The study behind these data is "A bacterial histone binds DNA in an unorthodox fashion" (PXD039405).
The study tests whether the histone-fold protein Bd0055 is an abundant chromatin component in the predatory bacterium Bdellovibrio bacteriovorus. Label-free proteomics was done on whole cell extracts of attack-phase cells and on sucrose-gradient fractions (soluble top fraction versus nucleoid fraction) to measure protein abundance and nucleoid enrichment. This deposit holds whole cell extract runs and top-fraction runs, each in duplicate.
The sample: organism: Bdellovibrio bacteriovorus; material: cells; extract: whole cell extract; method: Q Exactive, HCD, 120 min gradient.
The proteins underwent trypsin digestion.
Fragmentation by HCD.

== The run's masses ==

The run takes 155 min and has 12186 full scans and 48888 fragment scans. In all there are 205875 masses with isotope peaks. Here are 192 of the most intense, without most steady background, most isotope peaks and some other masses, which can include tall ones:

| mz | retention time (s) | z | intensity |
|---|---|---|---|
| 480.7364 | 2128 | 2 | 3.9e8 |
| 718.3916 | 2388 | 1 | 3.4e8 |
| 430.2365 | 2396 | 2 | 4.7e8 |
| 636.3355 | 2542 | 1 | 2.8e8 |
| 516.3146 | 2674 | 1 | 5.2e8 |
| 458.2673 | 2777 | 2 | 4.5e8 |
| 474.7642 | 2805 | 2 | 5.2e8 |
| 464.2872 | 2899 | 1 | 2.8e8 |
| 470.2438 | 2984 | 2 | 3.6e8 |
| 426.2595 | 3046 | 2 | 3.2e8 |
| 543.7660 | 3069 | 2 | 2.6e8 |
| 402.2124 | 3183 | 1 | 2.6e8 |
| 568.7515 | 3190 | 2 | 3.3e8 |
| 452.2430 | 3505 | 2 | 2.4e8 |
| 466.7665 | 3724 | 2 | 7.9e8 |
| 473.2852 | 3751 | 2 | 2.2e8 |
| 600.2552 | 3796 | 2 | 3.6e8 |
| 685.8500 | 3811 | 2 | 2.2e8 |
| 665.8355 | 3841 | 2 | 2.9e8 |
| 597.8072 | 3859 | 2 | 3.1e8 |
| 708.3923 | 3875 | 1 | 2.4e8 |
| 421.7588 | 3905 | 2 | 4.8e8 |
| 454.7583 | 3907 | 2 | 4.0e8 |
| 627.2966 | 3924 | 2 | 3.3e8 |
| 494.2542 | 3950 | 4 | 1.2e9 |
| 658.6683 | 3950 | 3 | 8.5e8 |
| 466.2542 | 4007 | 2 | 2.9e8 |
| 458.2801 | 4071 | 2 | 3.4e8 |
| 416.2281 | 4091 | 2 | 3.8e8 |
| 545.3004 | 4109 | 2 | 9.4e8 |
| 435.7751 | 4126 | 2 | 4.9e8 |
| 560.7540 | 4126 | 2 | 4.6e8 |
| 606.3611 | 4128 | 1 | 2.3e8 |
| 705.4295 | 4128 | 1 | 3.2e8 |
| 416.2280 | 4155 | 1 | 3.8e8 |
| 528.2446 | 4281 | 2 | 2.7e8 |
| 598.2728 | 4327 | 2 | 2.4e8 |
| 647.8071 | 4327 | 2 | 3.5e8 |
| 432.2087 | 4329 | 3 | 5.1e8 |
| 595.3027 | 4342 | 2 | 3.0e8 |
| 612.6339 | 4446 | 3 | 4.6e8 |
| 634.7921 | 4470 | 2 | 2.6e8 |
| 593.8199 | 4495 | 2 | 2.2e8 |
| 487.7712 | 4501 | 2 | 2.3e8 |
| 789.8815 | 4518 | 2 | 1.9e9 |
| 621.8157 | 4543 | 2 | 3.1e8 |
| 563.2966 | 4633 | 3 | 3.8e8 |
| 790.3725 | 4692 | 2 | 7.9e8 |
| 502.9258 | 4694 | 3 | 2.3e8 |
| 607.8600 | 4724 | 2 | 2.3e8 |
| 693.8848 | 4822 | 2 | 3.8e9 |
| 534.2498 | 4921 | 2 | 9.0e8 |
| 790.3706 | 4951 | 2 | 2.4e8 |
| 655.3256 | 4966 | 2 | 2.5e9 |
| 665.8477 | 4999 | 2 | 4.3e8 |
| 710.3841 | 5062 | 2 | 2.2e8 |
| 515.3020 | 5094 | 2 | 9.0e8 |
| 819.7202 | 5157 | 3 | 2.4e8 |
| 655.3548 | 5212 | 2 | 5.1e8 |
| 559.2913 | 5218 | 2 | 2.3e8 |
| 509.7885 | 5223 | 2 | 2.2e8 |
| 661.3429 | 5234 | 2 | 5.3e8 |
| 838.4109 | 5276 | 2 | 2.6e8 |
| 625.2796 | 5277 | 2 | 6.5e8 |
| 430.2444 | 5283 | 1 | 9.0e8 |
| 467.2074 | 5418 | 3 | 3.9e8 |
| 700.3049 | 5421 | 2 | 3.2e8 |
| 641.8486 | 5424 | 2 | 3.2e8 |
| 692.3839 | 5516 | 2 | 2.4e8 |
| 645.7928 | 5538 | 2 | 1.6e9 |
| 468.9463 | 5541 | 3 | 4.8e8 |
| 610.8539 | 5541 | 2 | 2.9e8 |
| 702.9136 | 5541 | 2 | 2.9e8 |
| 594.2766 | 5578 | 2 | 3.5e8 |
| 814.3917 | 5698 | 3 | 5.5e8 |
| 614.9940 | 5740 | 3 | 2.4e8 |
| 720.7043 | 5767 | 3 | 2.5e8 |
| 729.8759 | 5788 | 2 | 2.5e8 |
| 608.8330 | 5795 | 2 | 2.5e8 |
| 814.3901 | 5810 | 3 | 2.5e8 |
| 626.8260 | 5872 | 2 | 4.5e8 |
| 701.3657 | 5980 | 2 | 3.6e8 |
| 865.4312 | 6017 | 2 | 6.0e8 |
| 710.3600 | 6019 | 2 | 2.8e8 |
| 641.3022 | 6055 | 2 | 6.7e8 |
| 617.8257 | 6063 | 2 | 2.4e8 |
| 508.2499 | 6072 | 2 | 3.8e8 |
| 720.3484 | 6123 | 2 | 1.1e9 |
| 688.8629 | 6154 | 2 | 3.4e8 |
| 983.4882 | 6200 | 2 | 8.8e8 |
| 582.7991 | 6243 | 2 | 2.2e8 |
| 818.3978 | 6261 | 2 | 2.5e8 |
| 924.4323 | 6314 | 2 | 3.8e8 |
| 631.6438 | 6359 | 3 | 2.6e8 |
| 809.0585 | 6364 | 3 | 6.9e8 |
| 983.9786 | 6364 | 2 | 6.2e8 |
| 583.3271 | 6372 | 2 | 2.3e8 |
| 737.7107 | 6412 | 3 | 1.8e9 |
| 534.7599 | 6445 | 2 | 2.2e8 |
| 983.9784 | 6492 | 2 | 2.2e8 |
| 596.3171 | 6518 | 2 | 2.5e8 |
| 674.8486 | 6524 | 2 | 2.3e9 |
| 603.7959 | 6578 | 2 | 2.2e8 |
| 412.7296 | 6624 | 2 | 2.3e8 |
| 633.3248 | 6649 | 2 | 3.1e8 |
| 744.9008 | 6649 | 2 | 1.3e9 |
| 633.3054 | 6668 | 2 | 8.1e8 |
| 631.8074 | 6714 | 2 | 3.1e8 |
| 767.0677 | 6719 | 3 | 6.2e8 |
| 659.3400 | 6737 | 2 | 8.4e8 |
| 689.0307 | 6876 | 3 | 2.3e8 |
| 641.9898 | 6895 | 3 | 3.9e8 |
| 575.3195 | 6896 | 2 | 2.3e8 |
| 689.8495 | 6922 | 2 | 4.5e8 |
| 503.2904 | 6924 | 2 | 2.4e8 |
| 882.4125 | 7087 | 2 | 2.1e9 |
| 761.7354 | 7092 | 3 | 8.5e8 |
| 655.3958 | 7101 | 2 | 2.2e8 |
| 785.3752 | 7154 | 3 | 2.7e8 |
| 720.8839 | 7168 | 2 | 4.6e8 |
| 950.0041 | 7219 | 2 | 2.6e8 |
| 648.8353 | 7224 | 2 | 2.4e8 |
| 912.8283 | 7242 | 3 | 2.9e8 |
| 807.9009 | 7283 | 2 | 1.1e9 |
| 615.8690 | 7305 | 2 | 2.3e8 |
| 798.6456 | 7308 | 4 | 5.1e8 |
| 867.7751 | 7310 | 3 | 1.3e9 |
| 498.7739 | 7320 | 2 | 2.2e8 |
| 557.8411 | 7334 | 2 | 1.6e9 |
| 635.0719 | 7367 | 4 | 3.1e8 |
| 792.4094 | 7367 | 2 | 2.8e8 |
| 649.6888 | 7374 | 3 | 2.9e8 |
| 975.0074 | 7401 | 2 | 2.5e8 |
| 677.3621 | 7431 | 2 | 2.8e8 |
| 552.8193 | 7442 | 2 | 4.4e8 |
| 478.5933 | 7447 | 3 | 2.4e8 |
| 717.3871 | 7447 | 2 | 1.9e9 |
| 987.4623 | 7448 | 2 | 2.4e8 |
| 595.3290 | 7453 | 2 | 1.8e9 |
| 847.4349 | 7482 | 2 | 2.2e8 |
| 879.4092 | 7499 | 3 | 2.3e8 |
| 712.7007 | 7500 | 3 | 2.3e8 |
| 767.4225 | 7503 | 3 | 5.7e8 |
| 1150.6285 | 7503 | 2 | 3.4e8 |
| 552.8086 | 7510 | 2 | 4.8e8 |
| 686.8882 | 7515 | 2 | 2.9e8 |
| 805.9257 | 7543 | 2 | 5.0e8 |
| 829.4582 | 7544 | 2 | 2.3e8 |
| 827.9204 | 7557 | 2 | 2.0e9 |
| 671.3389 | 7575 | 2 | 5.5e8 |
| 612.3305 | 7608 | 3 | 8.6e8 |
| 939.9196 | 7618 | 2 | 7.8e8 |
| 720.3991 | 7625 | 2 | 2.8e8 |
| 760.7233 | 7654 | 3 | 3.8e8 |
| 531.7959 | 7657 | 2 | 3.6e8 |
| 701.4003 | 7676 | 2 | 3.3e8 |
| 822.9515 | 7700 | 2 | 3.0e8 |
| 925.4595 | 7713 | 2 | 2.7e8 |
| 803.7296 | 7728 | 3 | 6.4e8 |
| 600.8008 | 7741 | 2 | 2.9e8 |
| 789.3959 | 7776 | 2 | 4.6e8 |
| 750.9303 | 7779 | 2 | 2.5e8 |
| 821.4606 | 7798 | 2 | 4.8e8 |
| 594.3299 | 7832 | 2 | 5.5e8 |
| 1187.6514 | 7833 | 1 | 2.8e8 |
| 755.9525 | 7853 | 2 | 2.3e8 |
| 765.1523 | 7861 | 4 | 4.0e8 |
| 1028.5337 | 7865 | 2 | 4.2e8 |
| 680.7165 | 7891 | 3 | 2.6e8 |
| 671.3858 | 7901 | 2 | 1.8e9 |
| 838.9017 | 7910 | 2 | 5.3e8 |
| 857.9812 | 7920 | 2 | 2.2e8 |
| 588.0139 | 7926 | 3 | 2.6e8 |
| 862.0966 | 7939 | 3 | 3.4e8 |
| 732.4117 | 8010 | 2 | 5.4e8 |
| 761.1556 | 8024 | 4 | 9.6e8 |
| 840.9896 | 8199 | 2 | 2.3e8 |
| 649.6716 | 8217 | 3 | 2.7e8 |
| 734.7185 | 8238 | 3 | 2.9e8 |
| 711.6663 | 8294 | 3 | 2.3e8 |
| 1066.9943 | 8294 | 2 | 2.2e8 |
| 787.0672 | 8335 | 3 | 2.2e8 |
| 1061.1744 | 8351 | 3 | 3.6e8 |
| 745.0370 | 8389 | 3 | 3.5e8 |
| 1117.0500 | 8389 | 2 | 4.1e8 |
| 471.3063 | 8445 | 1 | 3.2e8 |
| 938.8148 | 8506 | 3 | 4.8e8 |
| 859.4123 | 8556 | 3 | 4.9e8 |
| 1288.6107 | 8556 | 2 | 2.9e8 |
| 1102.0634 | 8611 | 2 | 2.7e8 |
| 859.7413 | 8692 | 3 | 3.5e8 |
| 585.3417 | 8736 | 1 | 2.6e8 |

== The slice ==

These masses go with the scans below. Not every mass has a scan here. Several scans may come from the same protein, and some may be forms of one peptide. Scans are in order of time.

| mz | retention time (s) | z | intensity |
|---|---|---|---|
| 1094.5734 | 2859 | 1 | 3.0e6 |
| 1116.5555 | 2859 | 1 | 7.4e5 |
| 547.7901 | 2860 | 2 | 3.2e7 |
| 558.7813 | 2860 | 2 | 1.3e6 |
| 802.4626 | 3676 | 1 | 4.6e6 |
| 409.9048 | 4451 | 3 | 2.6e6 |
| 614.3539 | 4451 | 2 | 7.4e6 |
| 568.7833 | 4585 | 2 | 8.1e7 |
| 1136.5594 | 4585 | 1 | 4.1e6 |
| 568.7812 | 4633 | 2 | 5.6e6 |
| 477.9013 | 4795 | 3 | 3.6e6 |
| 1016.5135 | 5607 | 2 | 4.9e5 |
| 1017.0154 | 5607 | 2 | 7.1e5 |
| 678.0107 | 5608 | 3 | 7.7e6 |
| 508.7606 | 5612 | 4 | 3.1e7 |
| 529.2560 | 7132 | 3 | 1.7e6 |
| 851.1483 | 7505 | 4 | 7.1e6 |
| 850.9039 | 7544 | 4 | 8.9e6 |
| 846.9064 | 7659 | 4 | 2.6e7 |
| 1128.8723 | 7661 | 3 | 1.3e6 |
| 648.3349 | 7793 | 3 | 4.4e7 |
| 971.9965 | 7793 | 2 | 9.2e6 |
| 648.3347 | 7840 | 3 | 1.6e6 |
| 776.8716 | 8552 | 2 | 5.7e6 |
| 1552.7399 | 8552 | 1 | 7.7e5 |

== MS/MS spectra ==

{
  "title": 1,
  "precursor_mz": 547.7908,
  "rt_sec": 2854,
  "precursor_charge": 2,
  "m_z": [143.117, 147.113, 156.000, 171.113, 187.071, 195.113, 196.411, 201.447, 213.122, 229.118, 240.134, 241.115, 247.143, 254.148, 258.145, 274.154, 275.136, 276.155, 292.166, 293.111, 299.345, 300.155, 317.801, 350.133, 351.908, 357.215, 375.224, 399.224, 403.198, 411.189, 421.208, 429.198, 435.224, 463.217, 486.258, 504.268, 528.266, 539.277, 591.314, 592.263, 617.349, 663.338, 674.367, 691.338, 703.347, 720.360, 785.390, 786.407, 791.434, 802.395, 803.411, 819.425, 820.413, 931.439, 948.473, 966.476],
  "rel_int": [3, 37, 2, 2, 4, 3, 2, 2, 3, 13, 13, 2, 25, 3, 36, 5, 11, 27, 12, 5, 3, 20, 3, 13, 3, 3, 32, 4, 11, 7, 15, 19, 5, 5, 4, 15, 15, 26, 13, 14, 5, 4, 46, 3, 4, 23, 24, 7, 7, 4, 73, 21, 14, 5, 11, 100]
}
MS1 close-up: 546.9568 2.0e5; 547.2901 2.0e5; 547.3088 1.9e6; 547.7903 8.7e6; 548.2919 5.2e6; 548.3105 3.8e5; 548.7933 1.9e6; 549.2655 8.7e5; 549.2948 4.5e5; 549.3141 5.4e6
Identified fragments: 147.113 is y1, 276.155 is y2, 375.224 is y3, 504.268 is y4, 617.349 is y5, 674.367 is y6, 803.411 is y7, 966.476 is y8, 292.166 is b2, 421.208 is b3, 591.314 is b5, 720.360 is b6, 819.425 is b7, 948.473 is b8, 258.145 is y2-H2O, 357.215 is y3-H2O, 486.258 is y4-H2O, 274.154 is b2-H2O, 275.136 is b2-NH3, 403.198 is b3-H2O, 802.395 is b7-NH3, 931.439 is b8-NH3, 791.434 is a7, 539.277 is parent-NH3^2, 143.117 is internal-GL-CO, 171.113 is internal-GL, 187.071 is internal-EG, 229.118 is internal-EV, 293.111 is internal-YE, 300.155 is internal-EGL, 350.133 is internal-YEG, 399.224 is internal-GLEV, 429.198 is internal-EGLE, 463.217 is internal-YEGL
Candidate peptides:
1. KYEGLEVEK [99%]
Protein: Trigger factor (tig, Q6MH01)

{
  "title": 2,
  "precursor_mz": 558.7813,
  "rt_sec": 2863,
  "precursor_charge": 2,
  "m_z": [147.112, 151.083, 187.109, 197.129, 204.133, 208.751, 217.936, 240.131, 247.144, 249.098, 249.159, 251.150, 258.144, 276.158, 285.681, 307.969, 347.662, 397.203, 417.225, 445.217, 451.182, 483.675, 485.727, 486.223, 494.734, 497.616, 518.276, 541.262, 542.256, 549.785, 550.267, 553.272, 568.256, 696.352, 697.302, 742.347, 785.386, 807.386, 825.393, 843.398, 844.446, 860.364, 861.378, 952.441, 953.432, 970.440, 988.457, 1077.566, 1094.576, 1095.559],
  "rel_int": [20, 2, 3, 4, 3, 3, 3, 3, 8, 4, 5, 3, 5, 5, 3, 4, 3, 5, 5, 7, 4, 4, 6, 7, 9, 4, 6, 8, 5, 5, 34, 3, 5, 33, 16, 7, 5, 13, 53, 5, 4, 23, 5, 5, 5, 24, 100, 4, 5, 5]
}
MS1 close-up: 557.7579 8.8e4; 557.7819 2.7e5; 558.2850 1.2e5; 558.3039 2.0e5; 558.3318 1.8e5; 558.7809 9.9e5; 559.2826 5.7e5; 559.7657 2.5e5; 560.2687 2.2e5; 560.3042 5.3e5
Relative to scan 1, this peptide measures about 21.98 Da heavier. Shared peaks include that scan's y1 and y2. Moved by the same mass: that scan's b8 to 970.440, y6 to 696.352, y7 to 825.393, y8 to 988.457.
Identified fragments: 147.112 is y1, 276.158 is y2, 696.352 is y6, 825.393 is y7, 988.457 is y8, 494.734 is y8^2, 970.440 is b8, 485.727 is b8^2, 258.144 is y2-H2O, 807.386 is y7-H2O, 486.223 is y8-NH3^2, 952.441 is b8-H2O, 550.267 is parent-NH3^2
Candidate peptides:
1. KYEGLEVEK with a sodium ion in place of a proton (+21.982 Da) (unlocalised) [90%]
Protein: Trigger factor (tig, Q6MH01)

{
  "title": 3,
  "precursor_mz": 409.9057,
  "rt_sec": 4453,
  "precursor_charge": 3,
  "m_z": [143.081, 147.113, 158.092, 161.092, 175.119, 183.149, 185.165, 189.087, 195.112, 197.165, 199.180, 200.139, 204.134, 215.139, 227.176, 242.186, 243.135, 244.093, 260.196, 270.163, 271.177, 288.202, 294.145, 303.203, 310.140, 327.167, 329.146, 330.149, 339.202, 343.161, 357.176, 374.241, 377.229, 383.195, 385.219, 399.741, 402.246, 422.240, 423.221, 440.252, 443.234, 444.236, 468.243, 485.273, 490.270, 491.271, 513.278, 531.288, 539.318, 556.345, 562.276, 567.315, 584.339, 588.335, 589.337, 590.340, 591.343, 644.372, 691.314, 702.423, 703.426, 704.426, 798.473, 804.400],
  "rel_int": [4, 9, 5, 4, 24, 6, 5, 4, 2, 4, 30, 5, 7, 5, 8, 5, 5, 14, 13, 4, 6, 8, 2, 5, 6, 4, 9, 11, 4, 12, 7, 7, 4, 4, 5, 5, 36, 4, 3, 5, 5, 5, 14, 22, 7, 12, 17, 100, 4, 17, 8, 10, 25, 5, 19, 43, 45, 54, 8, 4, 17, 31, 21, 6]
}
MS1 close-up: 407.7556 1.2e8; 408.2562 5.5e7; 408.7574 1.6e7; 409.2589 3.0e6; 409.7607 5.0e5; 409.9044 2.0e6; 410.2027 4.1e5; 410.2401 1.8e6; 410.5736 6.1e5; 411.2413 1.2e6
Identified fragments: 175.119 is y1, 288.202 is y2, 402.246 is y3, 531.288 is y4, 644.372 is y5, 242.186 is b2, 485.273 is b4, 584.339 is b5, 158.092 is y1-NH3, 271.177 is y2-NH3, 385.219 is y3-NH3, 513.278 is y4-H2O, 339.202 is b3-H2O, 468.243 is b4-NH3, 567.315 is b5-NH3, 556.345 is a5, 215.139 is internal-LE-CO, 243.135 is internal-LE, 244.093 is internal-DQ, 343.161 is internal-DQV, 357.176 is internal-IDQ
Candidate peptides:
1. KIDQVLENIR [99%]
Protein: Trigger factor (tig, Q6MH01)

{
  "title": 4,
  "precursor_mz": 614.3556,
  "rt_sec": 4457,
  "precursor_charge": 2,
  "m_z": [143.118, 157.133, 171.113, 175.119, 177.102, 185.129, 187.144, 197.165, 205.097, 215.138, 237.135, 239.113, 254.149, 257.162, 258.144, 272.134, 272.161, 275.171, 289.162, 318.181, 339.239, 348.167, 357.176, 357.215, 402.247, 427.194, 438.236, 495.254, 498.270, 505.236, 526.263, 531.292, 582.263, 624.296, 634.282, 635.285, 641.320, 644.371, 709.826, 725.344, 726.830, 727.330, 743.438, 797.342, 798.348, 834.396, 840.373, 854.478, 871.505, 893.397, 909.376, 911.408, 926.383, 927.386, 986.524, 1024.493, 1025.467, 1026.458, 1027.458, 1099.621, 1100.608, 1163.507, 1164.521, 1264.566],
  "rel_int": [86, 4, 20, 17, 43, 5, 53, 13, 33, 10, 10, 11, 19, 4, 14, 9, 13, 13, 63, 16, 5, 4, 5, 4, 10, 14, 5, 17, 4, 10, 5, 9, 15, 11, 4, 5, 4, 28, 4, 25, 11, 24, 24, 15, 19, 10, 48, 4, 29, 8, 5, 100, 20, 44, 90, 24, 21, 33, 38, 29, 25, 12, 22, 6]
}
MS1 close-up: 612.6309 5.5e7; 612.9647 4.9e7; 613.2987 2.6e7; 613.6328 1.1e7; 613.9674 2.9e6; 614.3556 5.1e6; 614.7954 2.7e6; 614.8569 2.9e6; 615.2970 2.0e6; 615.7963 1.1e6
The same neutral mass as scan 3, in a different charge state and at about the same time. Shared peaks include that scan's y1, y3, y4 and y5.
Identified fragments: 175.119 is y1, 402.247 is y3, 531.292 is y4, 644.371 is y5, 743.438 is y6, 871.505 is y7, 986.524 is y8, 1099.621 is y9, 357.215 is b3, 854.478 is y7-NH3
Candidate peptides:
1. KIDQVLENIR [95%]
Protein: Trigger factor (tig, Q6MH01)

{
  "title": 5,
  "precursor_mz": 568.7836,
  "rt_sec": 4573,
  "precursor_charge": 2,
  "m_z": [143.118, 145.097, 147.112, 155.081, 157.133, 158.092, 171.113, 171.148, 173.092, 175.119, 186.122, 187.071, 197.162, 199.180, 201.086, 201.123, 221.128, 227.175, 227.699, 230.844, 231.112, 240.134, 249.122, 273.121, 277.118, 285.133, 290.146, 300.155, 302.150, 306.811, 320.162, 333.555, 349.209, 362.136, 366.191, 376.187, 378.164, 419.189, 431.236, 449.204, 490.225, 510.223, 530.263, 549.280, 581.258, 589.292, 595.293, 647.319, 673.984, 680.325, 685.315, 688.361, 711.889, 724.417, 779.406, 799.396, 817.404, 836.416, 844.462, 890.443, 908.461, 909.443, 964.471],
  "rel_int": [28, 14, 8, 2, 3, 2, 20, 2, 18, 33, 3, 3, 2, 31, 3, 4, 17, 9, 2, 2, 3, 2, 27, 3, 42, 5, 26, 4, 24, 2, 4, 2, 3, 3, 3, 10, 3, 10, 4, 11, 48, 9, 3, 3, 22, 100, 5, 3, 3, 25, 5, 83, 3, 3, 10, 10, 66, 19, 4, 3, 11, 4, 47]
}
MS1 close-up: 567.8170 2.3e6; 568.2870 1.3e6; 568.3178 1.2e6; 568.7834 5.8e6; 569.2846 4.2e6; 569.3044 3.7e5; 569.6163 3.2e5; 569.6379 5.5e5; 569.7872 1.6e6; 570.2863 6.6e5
Identified fragments: 175.119 is y1, 290.146 is y2, 419.189 is y3, 490.225 is y4, 589.292 is y5, 688.361 is y6, 817.404 is y7, 964.471 is y8, 173.092 is b2, 320.162 is b3, 449.204 is b4, 158.092 is y1-NH3, 273.121 is y2-NH3, 799.396 is y7-H2O, 155.081 is b2-H2O, 302.150 is b3-H2O, 530.263 is b5-H2O, 145.097 is a2, 143.118 is internal-VA-CO, 171.113 is internal-VA, 201.086 is internal-AE, 221.128 is internal-TF-CO, 231.112 is internal-TF-H2O, 249.122 is internal-TF, 277.118 is internal-FE, 300.155 is internal-VAE, 376.187 is internal-FEV, 378.164 is internal-TFE
Candidate peptides:
1. ATFEVVAEDR [99%]
Protein: Trigger factor (tig, Q6MH01)

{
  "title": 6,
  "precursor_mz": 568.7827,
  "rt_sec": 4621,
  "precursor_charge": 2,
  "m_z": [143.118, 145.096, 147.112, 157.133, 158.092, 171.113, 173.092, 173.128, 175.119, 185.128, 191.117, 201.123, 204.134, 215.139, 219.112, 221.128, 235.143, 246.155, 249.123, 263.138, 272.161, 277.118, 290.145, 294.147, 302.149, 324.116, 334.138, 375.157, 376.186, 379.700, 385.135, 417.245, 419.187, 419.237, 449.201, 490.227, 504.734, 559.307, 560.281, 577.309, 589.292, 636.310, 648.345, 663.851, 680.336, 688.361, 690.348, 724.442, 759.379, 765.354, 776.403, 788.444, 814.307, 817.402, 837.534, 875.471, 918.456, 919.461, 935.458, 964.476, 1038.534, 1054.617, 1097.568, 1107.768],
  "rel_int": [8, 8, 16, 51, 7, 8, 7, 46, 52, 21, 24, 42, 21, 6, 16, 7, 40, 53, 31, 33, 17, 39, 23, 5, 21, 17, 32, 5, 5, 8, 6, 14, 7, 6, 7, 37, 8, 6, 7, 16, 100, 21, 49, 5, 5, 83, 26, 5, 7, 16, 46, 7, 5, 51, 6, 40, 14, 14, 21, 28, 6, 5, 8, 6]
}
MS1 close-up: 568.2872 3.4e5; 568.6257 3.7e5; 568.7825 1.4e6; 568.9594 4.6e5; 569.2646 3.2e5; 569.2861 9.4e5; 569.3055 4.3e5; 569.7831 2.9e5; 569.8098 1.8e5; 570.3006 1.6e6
The same precursor as scan 5. Recurring here: scan 5's y1, y2, y3, y4, y5, y6, y7 and y8.
Identified fragments: 175.119 is y1, 290.145 is y2, 419.187 is y3, 490.227 is y4, 589.292 is y5, 688.361 is y6, 817.402 is y7, 964.476 is y8, 173.092 is b2, 449.201 is b4, 158.092 is y1-NH3, 302.149 is b3-H2O, 145.096 is a2, 376.186 is internal-FEV
Candidate peptides:
1. ATFEVVAEDR [99%]
Protein: Trigger factor (tig, Q6MH01)

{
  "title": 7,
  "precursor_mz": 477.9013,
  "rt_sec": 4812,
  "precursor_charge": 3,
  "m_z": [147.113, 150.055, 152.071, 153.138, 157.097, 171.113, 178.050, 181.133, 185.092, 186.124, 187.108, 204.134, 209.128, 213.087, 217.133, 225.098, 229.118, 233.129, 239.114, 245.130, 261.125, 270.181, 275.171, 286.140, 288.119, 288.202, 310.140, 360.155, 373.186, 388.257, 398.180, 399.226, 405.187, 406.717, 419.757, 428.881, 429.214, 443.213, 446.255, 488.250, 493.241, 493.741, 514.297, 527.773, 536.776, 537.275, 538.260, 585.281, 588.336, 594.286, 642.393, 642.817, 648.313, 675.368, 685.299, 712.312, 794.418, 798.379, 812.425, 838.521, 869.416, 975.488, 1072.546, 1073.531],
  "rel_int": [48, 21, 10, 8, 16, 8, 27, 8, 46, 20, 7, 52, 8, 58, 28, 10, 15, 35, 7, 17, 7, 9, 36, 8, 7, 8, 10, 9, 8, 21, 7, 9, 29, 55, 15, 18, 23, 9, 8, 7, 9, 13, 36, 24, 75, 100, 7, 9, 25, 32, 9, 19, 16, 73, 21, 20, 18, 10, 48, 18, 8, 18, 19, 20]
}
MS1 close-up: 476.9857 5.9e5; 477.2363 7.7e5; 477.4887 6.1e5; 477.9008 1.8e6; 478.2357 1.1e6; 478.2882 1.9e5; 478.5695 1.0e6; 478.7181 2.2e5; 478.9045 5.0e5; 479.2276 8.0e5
Identified fragments: 147.113 is y1, 204.134 is y2, 275.171 is y3, 388.257 is y4, 588.336 is y6, 675.368 is y7, 812.425 is y8, 406.717 is y8^2, 975.488 is y9, 488.250 is y9^2, 1072.546 is y10, 536.776 is y10^2, 594.286 is y11^2, 642.817 is y12^2, 428.881 is y12^3, 245.130 is b2, 360.155 is b3, 186.124 is y2-H2O, 187.108 is y2-NH3, 794.418 is y8-H2O, 527.773 is y10-H2O^2, 585.281 is y11-H2O^2, 217.133 is a2, 185.092 is internal-PD-CO, 213.087 is internal-PD, 225.098 is internal-HS, 233.129 is internal-PY-CO, 261.125 is internal-PY, 288.119 is internal-SAE, 310.140 is internal-PDP, 398.180 is internal-PYH, 685.299 is internal-PYHSAE, 429.214 is y12^3 13C, 537.275 is y10^2 13C
Candidate peptides:
1. FPDPYHSAELAGK [99%]
Protein: Trigger factor (tig, Q6MH01)

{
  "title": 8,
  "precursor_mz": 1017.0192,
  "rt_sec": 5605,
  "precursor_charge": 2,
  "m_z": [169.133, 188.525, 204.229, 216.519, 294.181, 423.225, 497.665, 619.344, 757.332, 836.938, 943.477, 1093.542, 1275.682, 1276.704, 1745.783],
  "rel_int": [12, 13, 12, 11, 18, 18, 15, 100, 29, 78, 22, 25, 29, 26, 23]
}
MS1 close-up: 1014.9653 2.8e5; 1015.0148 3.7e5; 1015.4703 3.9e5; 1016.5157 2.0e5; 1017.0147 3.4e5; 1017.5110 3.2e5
Identified fragments: 294.181 is y2, 423.225 is y3, 619.344 is y5, 1275.682 is y12, 836.938 is y15^2, 757.332 is b6, 943.477 is b17^2
Candidate peptides:
1. FPDPYHSAELAGKPVEFK selected as M+1 [90%]
Protein: Trigger factor (tig, Q6MH01)

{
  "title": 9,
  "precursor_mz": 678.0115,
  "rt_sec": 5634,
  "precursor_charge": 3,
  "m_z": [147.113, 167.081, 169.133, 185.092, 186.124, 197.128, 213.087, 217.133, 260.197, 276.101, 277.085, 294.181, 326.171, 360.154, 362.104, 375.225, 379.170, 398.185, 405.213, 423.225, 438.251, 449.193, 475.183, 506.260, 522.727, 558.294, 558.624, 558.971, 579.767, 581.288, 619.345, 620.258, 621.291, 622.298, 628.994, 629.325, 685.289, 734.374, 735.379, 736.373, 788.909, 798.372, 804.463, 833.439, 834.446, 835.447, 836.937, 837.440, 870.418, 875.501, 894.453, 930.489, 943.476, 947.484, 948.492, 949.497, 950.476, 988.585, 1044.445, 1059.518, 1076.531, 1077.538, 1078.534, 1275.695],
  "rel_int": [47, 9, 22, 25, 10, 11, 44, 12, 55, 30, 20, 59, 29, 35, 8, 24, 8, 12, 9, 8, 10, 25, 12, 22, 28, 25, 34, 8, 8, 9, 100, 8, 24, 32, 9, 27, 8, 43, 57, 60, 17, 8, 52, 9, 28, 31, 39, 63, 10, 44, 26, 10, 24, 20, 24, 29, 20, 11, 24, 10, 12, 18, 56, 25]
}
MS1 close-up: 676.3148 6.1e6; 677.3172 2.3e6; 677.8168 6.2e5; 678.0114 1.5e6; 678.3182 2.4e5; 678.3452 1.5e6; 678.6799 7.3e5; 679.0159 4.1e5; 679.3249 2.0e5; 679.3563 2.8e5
Relative to scan 7, this peptide measures about 600.33 Da heavier. Shared peaks include scan 7's b3 and y1. Moved by the same mass, divided by the ion's charge: scan 7's y2 to 804.463 (y7 here), y3 to 875.501 (y8 here), y4 to 988.585 (y9 here), y7 to 1275.695 (y12 here), y10^2 to 836.937 (y15^2 here).
Identified fragments: 147.113 is y1, 294.181 is y2, 423.225 is y3, 619.345 is y5, 804.463 is y7, 875.501 is y8, 438.251 is y8^2, 988.585 is y9, 1275.695 is y12, 836.937 is y15^2, 558.294 is y15^3, 894.453 is y16^2, 360.154 is b3, 379.170 is b6^2, 1044.445 is b9, 522.727 is b9^2, 405.213 is y3-H2O, 217.133 is a2, 326.171 is internal-PVE, 398.185 is internal-PYH, 558.624 is y15^3 13C, 837.440 is y15^2 13C
Candidate peptides:
1. FPDPYHSAELAGKPVEFK [99%]
Protein: Trigger factor (tig, Q6MH01)

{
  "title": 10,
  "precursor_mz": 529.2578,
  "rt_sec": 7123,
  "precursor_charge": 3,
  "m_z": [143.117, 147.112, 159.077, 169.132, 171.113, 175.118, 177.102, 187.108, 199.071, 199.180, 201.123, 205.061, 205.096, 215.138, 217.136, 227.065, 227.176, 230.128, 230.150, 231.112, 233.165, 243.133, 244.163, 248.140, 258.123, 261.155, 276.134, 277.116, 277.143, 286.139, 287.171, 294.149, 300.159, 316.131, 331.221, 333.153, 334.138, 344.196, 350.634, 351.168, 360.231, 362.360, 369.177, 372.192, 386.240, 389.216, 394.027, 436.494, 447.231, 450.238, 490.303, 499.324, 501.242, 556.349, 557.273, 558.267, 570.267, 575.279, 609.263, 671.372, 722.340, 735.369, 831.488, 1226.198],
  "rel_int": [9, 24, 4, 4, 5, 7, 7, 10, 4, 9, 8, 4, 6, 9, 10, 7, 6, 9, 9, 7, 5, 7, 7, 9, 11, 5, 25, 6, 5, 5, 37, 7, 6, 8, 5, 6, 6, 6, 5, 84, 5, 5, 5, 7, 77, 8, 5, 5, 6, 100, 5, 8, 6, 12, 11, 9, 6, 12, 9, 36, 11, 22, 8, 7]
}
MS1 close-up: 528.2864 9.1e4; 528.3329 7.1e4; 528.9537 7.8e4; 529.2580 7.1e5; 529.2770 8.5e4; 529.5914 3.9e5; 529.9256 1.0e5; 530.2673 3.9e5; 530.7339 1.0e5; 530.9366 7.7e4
Identified fragments: 147.112 is y1, 294.149 is y2, 351.168 is y3, 450.238 is y4, 735.369 is y7, 276.134 is b2, 389.216 is b3, 575.279 is b5, 722.340 is b6, 230.150 is y2-CH4SO, 287.171 is y3-CH4SO, 334.138 is y3-NH3, 386.240 is y4-CH4SO, 499.324 is y5-CH4SO, 671.372 is y7-CH4SO, 258.123 is b2-H2O, 372.192 is b3-NH3, 557.273 is b5-H2O, 248.140 is a2, 143.117 is internal-GI-CO, 171.113 is internal-GI, 177.102 is internal-GF-CO, 205.061 is internal-GM[Oxidation], 205.096 is internal-GF, 215.138 is internal-IE-CO, 243.133 is internal-IE, 277.116 is internal-FE, 286.139 is internal-DGI
Candidate peptides:
1. QFIEGFEDGIVGM[Oxidation]K [99%]
Protein: Trigger factor (tig, Q6MH01)

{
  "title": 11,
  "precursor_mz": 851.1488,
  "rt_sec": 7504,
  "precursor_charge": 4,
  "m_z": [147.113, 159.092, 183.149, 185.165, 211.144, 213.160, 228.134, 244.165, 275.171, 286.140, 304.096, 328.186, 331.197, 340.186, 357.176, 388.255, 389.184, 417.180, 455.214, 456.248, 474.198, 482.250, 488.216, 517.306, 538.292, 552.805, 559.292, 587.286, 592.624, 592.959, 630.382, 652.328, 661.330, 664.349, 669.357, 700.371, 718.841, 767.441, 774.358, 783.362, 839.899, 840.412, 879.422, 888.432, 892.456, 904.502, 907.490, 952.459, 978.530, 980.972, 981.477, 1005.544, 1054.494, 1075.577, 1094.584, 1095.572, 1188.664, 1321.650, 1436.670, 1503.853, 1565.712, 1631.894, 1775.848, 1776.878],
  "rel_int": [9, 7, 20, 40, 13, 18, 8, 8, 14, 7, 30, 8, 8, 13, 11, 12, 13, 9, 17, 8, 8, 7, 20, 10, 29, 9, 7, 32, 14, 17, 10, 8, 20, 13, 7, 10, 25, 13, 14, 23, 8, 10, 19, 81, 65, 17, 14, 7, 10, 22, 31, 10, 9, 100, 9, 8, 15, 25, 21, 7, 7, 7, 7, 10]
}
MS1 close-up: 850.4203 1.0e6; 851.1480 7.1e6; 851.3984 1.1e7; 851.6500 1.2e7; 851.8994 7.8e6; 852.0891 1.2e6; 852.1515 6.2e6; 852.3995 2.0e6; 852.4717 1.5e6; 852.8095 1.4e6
Identified fragments: 147.113 is y1, 275.171 is y3, 388.255 is y4, 630.382 is y6, 767.441 is y7, 904.502 is y8, 1321.650 is y13, 661.330 is y13^2, 1436.670 is y14, 718.841 is y14^2, 1565.712 is y15, 783.362 is y15^2, 839.899 is y16^2, 1775.848 is y17, 888.432 is y17^2, 592.624 is y17^3, 952.459 is y19^2, 980.972 is y20^2, 1054.494 is y21^2, 304.096 is b3, 417.180 is b4, 488.216 is b5, 587.286 is b6, 700.371 is b7, 652.328 is y13-H2O^2, 774.358 is y15-H2O^2, 879.422 is y17-H2O^2, 389.184 is a4, 559.292 is a6, 183.149 is internal-PL-CO, 185.165 is internal-VI-CO, 211.144 is internal-PL, 213.160 is internal-VI, 228.134 is internal-IN, 286.140 is internal-GDI, 340.186 is internal-PLE, 357.176 is internal-GDIA, 455.214 is internal-PLEN[Deamidated], 592.959 is y17^3 13C, 981.477 is y20^2 13C
Candidate peptides:
1. MGDIAVINFEGFM[Oxidation]GGAPLEN[Deamidated]GSGTDHHLELGAK [98%]
Protein: Trigger factor (tig, Q6MH01)

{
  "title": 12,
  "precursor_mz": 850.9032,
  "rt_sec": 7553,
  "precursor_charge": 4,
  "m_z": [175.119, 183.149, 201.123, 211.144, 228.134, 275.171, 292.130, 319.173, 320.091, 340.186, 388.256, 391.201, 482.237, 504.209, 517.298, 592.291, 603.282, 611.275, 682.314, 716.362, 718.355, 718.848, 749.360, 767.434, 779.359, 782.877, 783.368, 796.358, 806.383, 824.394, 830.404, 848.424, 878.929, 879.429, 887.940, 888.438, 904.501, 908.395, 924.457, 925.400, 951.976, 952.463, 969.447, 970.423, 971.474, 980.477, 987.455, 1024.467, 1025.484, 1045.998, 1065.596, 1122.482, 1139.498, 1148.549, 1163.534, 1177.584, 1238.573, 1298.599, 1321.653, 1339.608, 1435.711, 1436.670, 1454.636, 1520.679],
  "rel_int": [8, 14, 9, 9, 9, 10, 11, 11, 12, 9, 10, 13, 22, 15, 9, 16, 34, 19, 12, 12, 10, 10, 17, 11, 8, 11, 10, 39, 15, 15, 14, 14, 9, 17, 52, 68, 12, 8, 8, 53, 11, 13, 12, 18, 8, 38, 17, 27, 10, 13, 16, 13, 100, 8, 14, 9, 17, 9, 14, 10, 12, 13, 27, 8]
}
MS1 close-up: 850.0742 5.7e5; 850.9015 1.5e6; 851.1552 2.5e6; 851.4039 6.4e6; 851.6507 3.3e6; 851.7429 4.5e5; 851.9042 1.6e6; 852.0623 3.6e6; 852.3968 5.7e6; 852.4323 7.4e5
Relative to scan 11, this peptide measures about 0.98 Da lighter. The peaks in common include that scan's y3, y4, y7, y8 and y13. Moved by the same mass, divided by the ion's charge: that scan's y14 to 1435.711, y14^2 to 718.355, y15^2 to 782.877, y17^2 to 887.940, y17^3 to 592.291.
Identified fragments: 275.171 is y3, 388.256 is y4, 517.298 is y5, 767.434 is y7, 904.501 is y8, 1177.584 is y11, 1321.653 is y13, 1435.711 is y14, 718.355 is y14^2, 782.877 is y15^2, 887.940 is y17^2, 592.291 is y17^3, 951.976 is y19^2, 980.477 is y20^2, 1045.998 is y21^2, 320.091 is b3, 504.209 is b5, 603.282 is b6, 716.362 is b7, 830.404 is b8, 1163.534 is b11, 201.123 is y2-NH3, 878.929 is y17-H2O^2, 879.429 is y17-NH3^2, 971.474 is y20-H2O^2, 340.186 is internal-PLE, 888.438 is y17^2 13C
Candidate peptides:
1. M[Oxidation]GDIAVINFEGFMGGAPLENGSGTDHHLELGAK [99%]
Protein: Trigger factor (tig, Q6MH01)

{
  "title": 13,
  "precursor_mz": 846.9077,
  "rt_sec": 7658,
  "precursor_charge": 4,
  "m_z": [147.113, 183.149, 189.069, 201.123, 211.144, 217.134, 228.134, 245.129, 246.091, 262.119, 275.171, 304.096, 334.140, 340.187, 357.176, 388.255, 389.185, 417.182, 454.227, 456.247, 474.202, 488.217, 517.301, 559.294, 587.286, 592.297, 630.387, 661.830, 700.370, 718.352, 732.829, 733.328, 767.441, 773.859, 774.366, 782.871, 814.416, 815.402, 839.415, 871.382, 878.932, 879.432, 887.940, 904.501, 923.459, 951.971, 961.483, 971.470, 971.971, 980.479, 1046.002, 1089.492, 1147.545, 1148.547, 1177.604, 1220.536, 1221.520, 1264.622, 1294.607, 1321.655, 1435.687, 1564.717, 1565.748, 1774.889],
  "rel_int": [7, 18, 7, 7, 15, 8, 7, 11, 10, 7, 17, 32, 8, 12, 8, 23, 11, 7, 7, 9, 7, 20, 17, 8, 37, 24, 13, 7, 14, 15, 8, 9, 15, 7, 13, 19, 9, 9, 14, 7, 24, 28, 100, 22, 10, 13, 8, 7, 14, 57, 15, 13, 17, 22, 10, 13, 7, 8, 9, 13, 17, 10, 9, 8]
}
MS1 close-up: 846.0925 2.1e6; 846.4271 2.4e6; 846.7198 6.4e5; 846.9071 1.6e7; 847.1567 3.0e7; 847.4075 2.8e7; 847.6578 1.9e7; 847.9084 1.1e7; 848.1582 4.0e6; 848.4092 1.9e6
Relative to scan 12, this peptide measures about 15.98 Da lighter. Shared peaks include that scan's y14, y14^2, y15^2, y17^2, y17^3, y19^2, y20^2 and y21^2. Moved by the same mass: that scan's b5 to 488.217, b6 to 587.286, b7 to 700.370, b8 to 814.416, b11 to 1147.545.
Identified fragments: 147.113 is y1, 275.171 is y3, 388.255 is y4, 517.301 is y5, 630.387 is y6, 767.441 is y7, 904.501 is y8, 1177.604 is y11, 1264.622 is y12, 1321.655 is y13, 1435.687 is y14, 718.352 is y14^2, 782.871 is y15^2, 839.415 is y16^2, 887.940 is y17^2, 592.297 is y17^3, 923.459 is y18^2, 951.971 is y19^2, 980.479 is y20^2, 1046.002 is y21^2, 189.069 is b2, 304.096 is b3, 417.182 is b4, 488.217 is b5, 587.286 is b6, 700.370 is b7, 814.416 is b8, 961.483 is b9, 1147.545 is b11, 1294.607 is b12, 201.123 is y2-NH3, 773.859 is y15-H2O^2, 878.932 is y17-H2O^2, 879.432 is y17-NH3^2, 971.470 is y20-H2O^2, 971.971 is y20-NH3^2, 389.185 is a4, 559.294 is a6, 183.149 is internal-PL-CO, 211.144 is internal-PL, 228.134 is internal-IN, 246.091 is internal-MGG, 262.119 is internal-NF, 334.140 is internal-FEG, 340.187 is internal-PLE, 357.176 is internal-LEN, 454.227 is internal-PLEN, 1148.547 is b11 13C
Candidate peptides:
1. MGDIAVINFEGFMGGAPLENGSGTDHHLELGAK [99%]
Protein: Trigger factor (tig, Q6MH01)

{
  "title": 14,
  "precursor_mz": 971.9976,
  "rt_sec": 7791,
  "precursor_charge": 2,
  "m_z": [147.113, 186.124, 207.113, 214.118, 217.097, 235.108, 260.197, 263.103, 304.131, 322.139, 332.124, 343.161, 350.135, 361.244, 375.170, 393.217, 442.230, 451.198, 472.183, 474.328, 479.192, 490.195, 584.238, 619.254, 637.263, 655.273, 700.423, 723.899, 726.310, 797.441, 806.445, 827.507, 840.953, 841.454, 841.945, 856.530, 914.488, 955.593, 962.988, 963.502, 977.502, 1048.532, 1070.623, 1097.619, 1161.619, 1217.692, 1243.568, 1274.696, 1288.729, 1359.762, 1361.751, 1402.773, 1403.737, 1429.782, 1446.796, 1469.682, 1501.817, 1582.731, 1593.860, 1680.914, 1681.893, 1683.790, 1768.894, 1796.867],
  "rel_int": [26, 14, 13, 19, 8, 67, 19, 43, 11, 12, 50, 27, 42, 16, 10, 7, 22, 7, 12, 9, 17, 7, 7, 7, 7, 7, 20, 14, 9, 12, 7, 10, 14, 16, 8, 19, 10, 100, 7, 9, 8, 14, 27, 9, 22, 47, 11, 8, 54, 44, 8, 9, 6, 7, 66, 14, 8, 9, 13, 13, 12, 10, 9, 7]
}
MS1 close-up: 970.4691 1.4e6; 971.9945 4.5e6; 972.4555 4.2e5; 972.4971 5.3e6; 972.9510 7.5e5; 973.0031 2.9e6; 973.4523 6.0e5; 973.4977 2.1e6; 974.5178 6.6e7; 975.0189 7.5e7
Identified fragments: 147.113 is y1, 260.197 is y2, 361.244 is y3, 474.328 is y4, 700.423 is y6, 856.530 is y7, 955.593 is y8, 1070.623 is y9, 1217.692 is y10, 1288.729 is y11, 1359.762 is y12, 1446.796 is y13, 723.899 is y13^2, 1593.860 is y14, 797.441 is y14^2, 1680.914 is y15, 840.953 is y15^2, 914.488 is y16^2, 263.103 is b2, 350.135 is b3, 584.238 is b5, 655.273 is b6, 726.310 is b7, 1243.568 is b11, 1469.682 is b13, 1683.790 is b15, 1796.867 is b16, 1429.782 is y13-NH3, 332.124 is b3-H2O, 479.192 is b4-H2O, 637.263 is b6-H2O, 235.108 is a2, 322.139 is a3, 1768.894 is a16, 962.988 is parent-H2O^2, 841.454 is y15^2 13C
Candidate peptides:
1. DFSFSAAFDVRPEITLK [99%]
Protein: Trigger factor (tig, Q6MH01)
Apparently also in the isolation window: NVEVVQIIAEENVLM[Oxidation]VK (2+, m/z 972.03): 214.118 is b2, 343.161 is b3, 393.217 is y3, 442.230 is b4, 977.502 is y8, 1048.532 is y9, 1161.619 is y10, 1274.696 is y11

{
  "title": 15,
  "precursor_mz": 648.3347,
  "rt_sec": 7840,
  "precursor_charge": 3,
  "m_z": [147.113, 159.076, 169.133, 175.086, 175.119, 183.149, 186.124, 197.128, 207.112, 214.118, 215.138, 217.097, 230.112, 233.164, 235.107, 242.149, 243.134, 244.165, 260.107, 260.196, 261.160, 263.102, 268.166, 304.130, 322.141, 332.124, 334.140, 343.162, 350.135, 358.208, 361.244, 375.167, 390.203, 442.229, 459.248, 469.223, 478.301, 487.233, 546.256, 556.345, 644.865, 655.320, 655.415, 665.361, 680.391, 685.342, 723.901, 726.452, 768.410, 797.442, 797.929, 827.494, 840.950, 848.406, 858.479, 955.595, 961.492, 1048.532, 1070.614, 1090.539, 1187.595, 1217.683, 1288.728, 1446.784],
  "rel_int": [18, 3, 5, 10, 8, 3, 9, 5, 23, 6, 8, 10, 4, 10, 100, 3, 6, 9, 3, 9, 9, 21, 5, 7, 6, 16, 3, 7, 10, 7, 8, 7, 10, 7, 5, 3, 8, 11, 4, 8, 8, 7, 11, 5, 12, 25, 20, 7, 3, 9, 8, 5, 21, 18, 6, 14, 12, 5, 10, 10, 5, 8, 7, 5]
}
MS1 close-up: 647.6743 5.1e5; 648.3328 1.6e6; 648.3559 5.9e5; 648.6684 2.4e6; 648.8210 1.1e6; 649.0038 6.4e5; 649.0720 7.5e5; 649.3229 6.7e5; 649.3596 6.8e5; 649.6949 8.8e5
The same neutral mass as scan 14, in a different charge state. The peaks in common include that scan's y8, y9, y10, y11, y13, y13^2, y14^2 and y15^2.
Identified fragments: 147.113 is y1, 260.196 is y2, 361.244 is y3, 955.595 is y8, 478.301 is y8^2, 1070.614 is y9, 1217.683 is y10, 1288.728 is y11, 644.865 is y11^2, 680.391 is y12^2, 1446.784 is y13, 723.901 is y13^2, 797.442 is y14^2, 840.950 is y15^2, 263.102 is b2, 350.135 is b3, 332.124 is b3-H2O, 235.107 is a2, 322.141 is a3, 159.076 is internal-SA, 197.128 is internal-IT-H2O, 215.138 is internal-IT, 230.112 is internal-SAA, 243.134 is internal-EI, 334.140 is internal-AFD
Candidate peptides:
1. DFSFSAAFDVRPEITLK [99%]
Protein: Trigger factor (tig, Q6MH01)

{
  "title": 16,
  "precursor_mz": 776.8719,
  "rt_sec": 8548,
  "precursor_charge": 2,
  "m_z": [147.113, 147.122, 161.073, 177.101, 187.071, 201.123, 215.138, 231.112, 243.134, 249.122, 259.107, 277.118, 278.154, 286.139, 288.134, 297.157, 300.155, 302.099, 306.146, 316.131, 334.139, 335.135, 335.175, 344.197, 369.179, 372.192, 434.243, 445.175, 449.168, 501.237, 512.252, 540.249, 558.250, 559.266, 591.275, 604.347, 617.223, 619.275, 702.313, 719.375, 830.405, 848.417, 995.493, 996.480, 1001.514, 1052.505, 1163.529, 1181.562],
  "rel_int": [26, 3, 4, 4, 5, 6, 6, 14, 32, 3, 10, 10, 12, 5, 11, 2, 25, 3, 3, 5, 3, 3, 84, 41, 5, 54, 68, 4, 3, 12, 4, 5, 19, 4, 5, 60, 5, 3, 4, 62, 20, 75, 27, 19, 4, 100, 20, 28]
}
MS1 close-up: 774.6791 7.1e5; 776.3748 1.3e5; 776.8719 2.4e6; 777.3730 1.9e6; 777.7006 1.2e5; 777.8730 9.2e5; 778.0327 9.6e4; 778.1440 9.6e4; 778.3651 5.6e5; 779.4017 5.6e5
Identified fragments: 147.113 is y1, 278.154 is y2, 335.175 is y3, 434.243 is y4, 604.347 is y6, 719.375 is y7, 848.417 is y8, 995.493 is y9, 1052.505 is y10, 591.275 is y11^2, 259.107 is b2, 372.192 is b3, 501.237 is b4, 558.250 is b5, 830.405 is y8-H2O, 1163.529 is y11-H2O, 540.249 is b5-H2O, 231.112 is a2, 344.197 is a3, 187.071 is internal-EG, 215.138 is internal-IE-CO, 243.134 is internal-IE, 249.122 is internal-FE-CO, 277.118 is internal-FE, 286.139 is internal-DGI, 300.155 is internal-IEG, 302.099 is internal-EDG, 316.131 is internal-EGF-H2O, 334.139 is internal-EGF, 449.168 is internal-GFED
Candidate peptides:
1. [Gln->pyro-Glu]-QFIEGFEDGIVGMK [99%]
Protein: Trigger factor (tig, Q6MH01)

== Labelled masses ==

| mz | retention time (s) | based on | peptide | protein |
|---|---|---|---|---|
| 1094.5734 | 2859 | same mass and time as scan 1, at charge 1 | KYEGLEVEK | tig |
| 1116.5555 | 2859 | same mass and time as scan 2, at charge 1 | KYEGLEVEK with a sodium ion in place of a proton (+21.982 Da) (unlocalised) | tig |
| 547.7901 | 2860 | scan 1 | KYEGLEVEK | tig |
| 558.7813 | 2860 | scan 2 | KYEGLEVEK with a sodium ion in place of a proton (+21.982 Da); the site is not settled | tig |
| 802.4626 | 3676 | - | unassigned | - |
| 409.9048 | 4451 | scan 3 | KIDQVLENIR | tig |
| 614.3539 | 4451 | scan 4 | KIDQVLENIR | tig |
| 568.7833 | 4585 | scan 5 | ATFEVVAEDR | tig |
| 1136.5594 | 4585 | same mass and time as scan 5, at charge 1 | ATFEVVAEDR | tig |
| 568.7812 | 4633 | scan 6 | ATFEVVAEDR | tig |
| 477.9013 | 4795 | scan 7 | FPDPYHSAELAGK | tig |
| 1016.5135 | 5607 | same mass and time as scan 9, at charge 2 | FPDPYHSAELAGKPVEFK | tig |
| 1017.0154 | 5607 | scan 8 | FPDPYHSAELAGKPVEFK selected as M+1 | tig |
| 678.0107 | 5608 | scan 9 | FPDPYHSAELAGKPVEFK | tig |
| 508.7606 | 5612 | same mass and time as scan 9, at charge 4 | FPDPYHSAELAGKPVEFK | tig |
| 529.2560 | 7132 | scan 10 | QFIEGFEDGIVGM[Oxidation]K | tig |
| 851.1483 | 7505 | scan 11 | MGDIAVINFEGFM[Oxidation]GGAPLEN[Deamidated]GSGTDHHLELGAK | tig |
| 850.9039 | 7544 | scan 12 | M[Oxidation]GDIAVINFEGFMGGAPLENGSGTDHHLELGAK | tig |
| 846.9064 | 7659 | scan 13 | MGDIAVINFEGFMGGAPLENGSGTDHHLELGAK | tig |
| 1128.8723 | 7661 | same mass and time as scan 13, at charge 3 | MGDIAVINFEGFMGGAPLENGSGTDHHLELGAK | tig |
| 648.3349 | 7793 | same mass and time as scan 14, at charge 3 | DFSFSAAFDVRPEITLK | tig |
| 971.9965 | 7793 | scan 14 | DFSFSAAFDVRPEITLK | tig |
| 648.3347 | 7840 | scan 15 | DFSFSAAFDVRPEITLK | tig |
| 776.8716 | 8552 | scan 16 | [Gln->pyro-Glu]-QFIEGFEDGIVGMK | tig |
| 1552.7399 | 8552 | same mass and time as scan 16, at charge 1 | [Gln->pyro-Glu]-QFIEGFEDGIVGMK | tig |

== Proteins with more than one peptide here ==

- Scans 1, 2, 3, 4, 5, 6, 7, 8, 9, 10, 11, 12, 13, 14, 15 and 16: 8 peptides of Trigger factor (tig, Q6MH01). These scans cover residues 102-127, 136-145, 149-158, 162-208 and 219-236 of its 437 residues.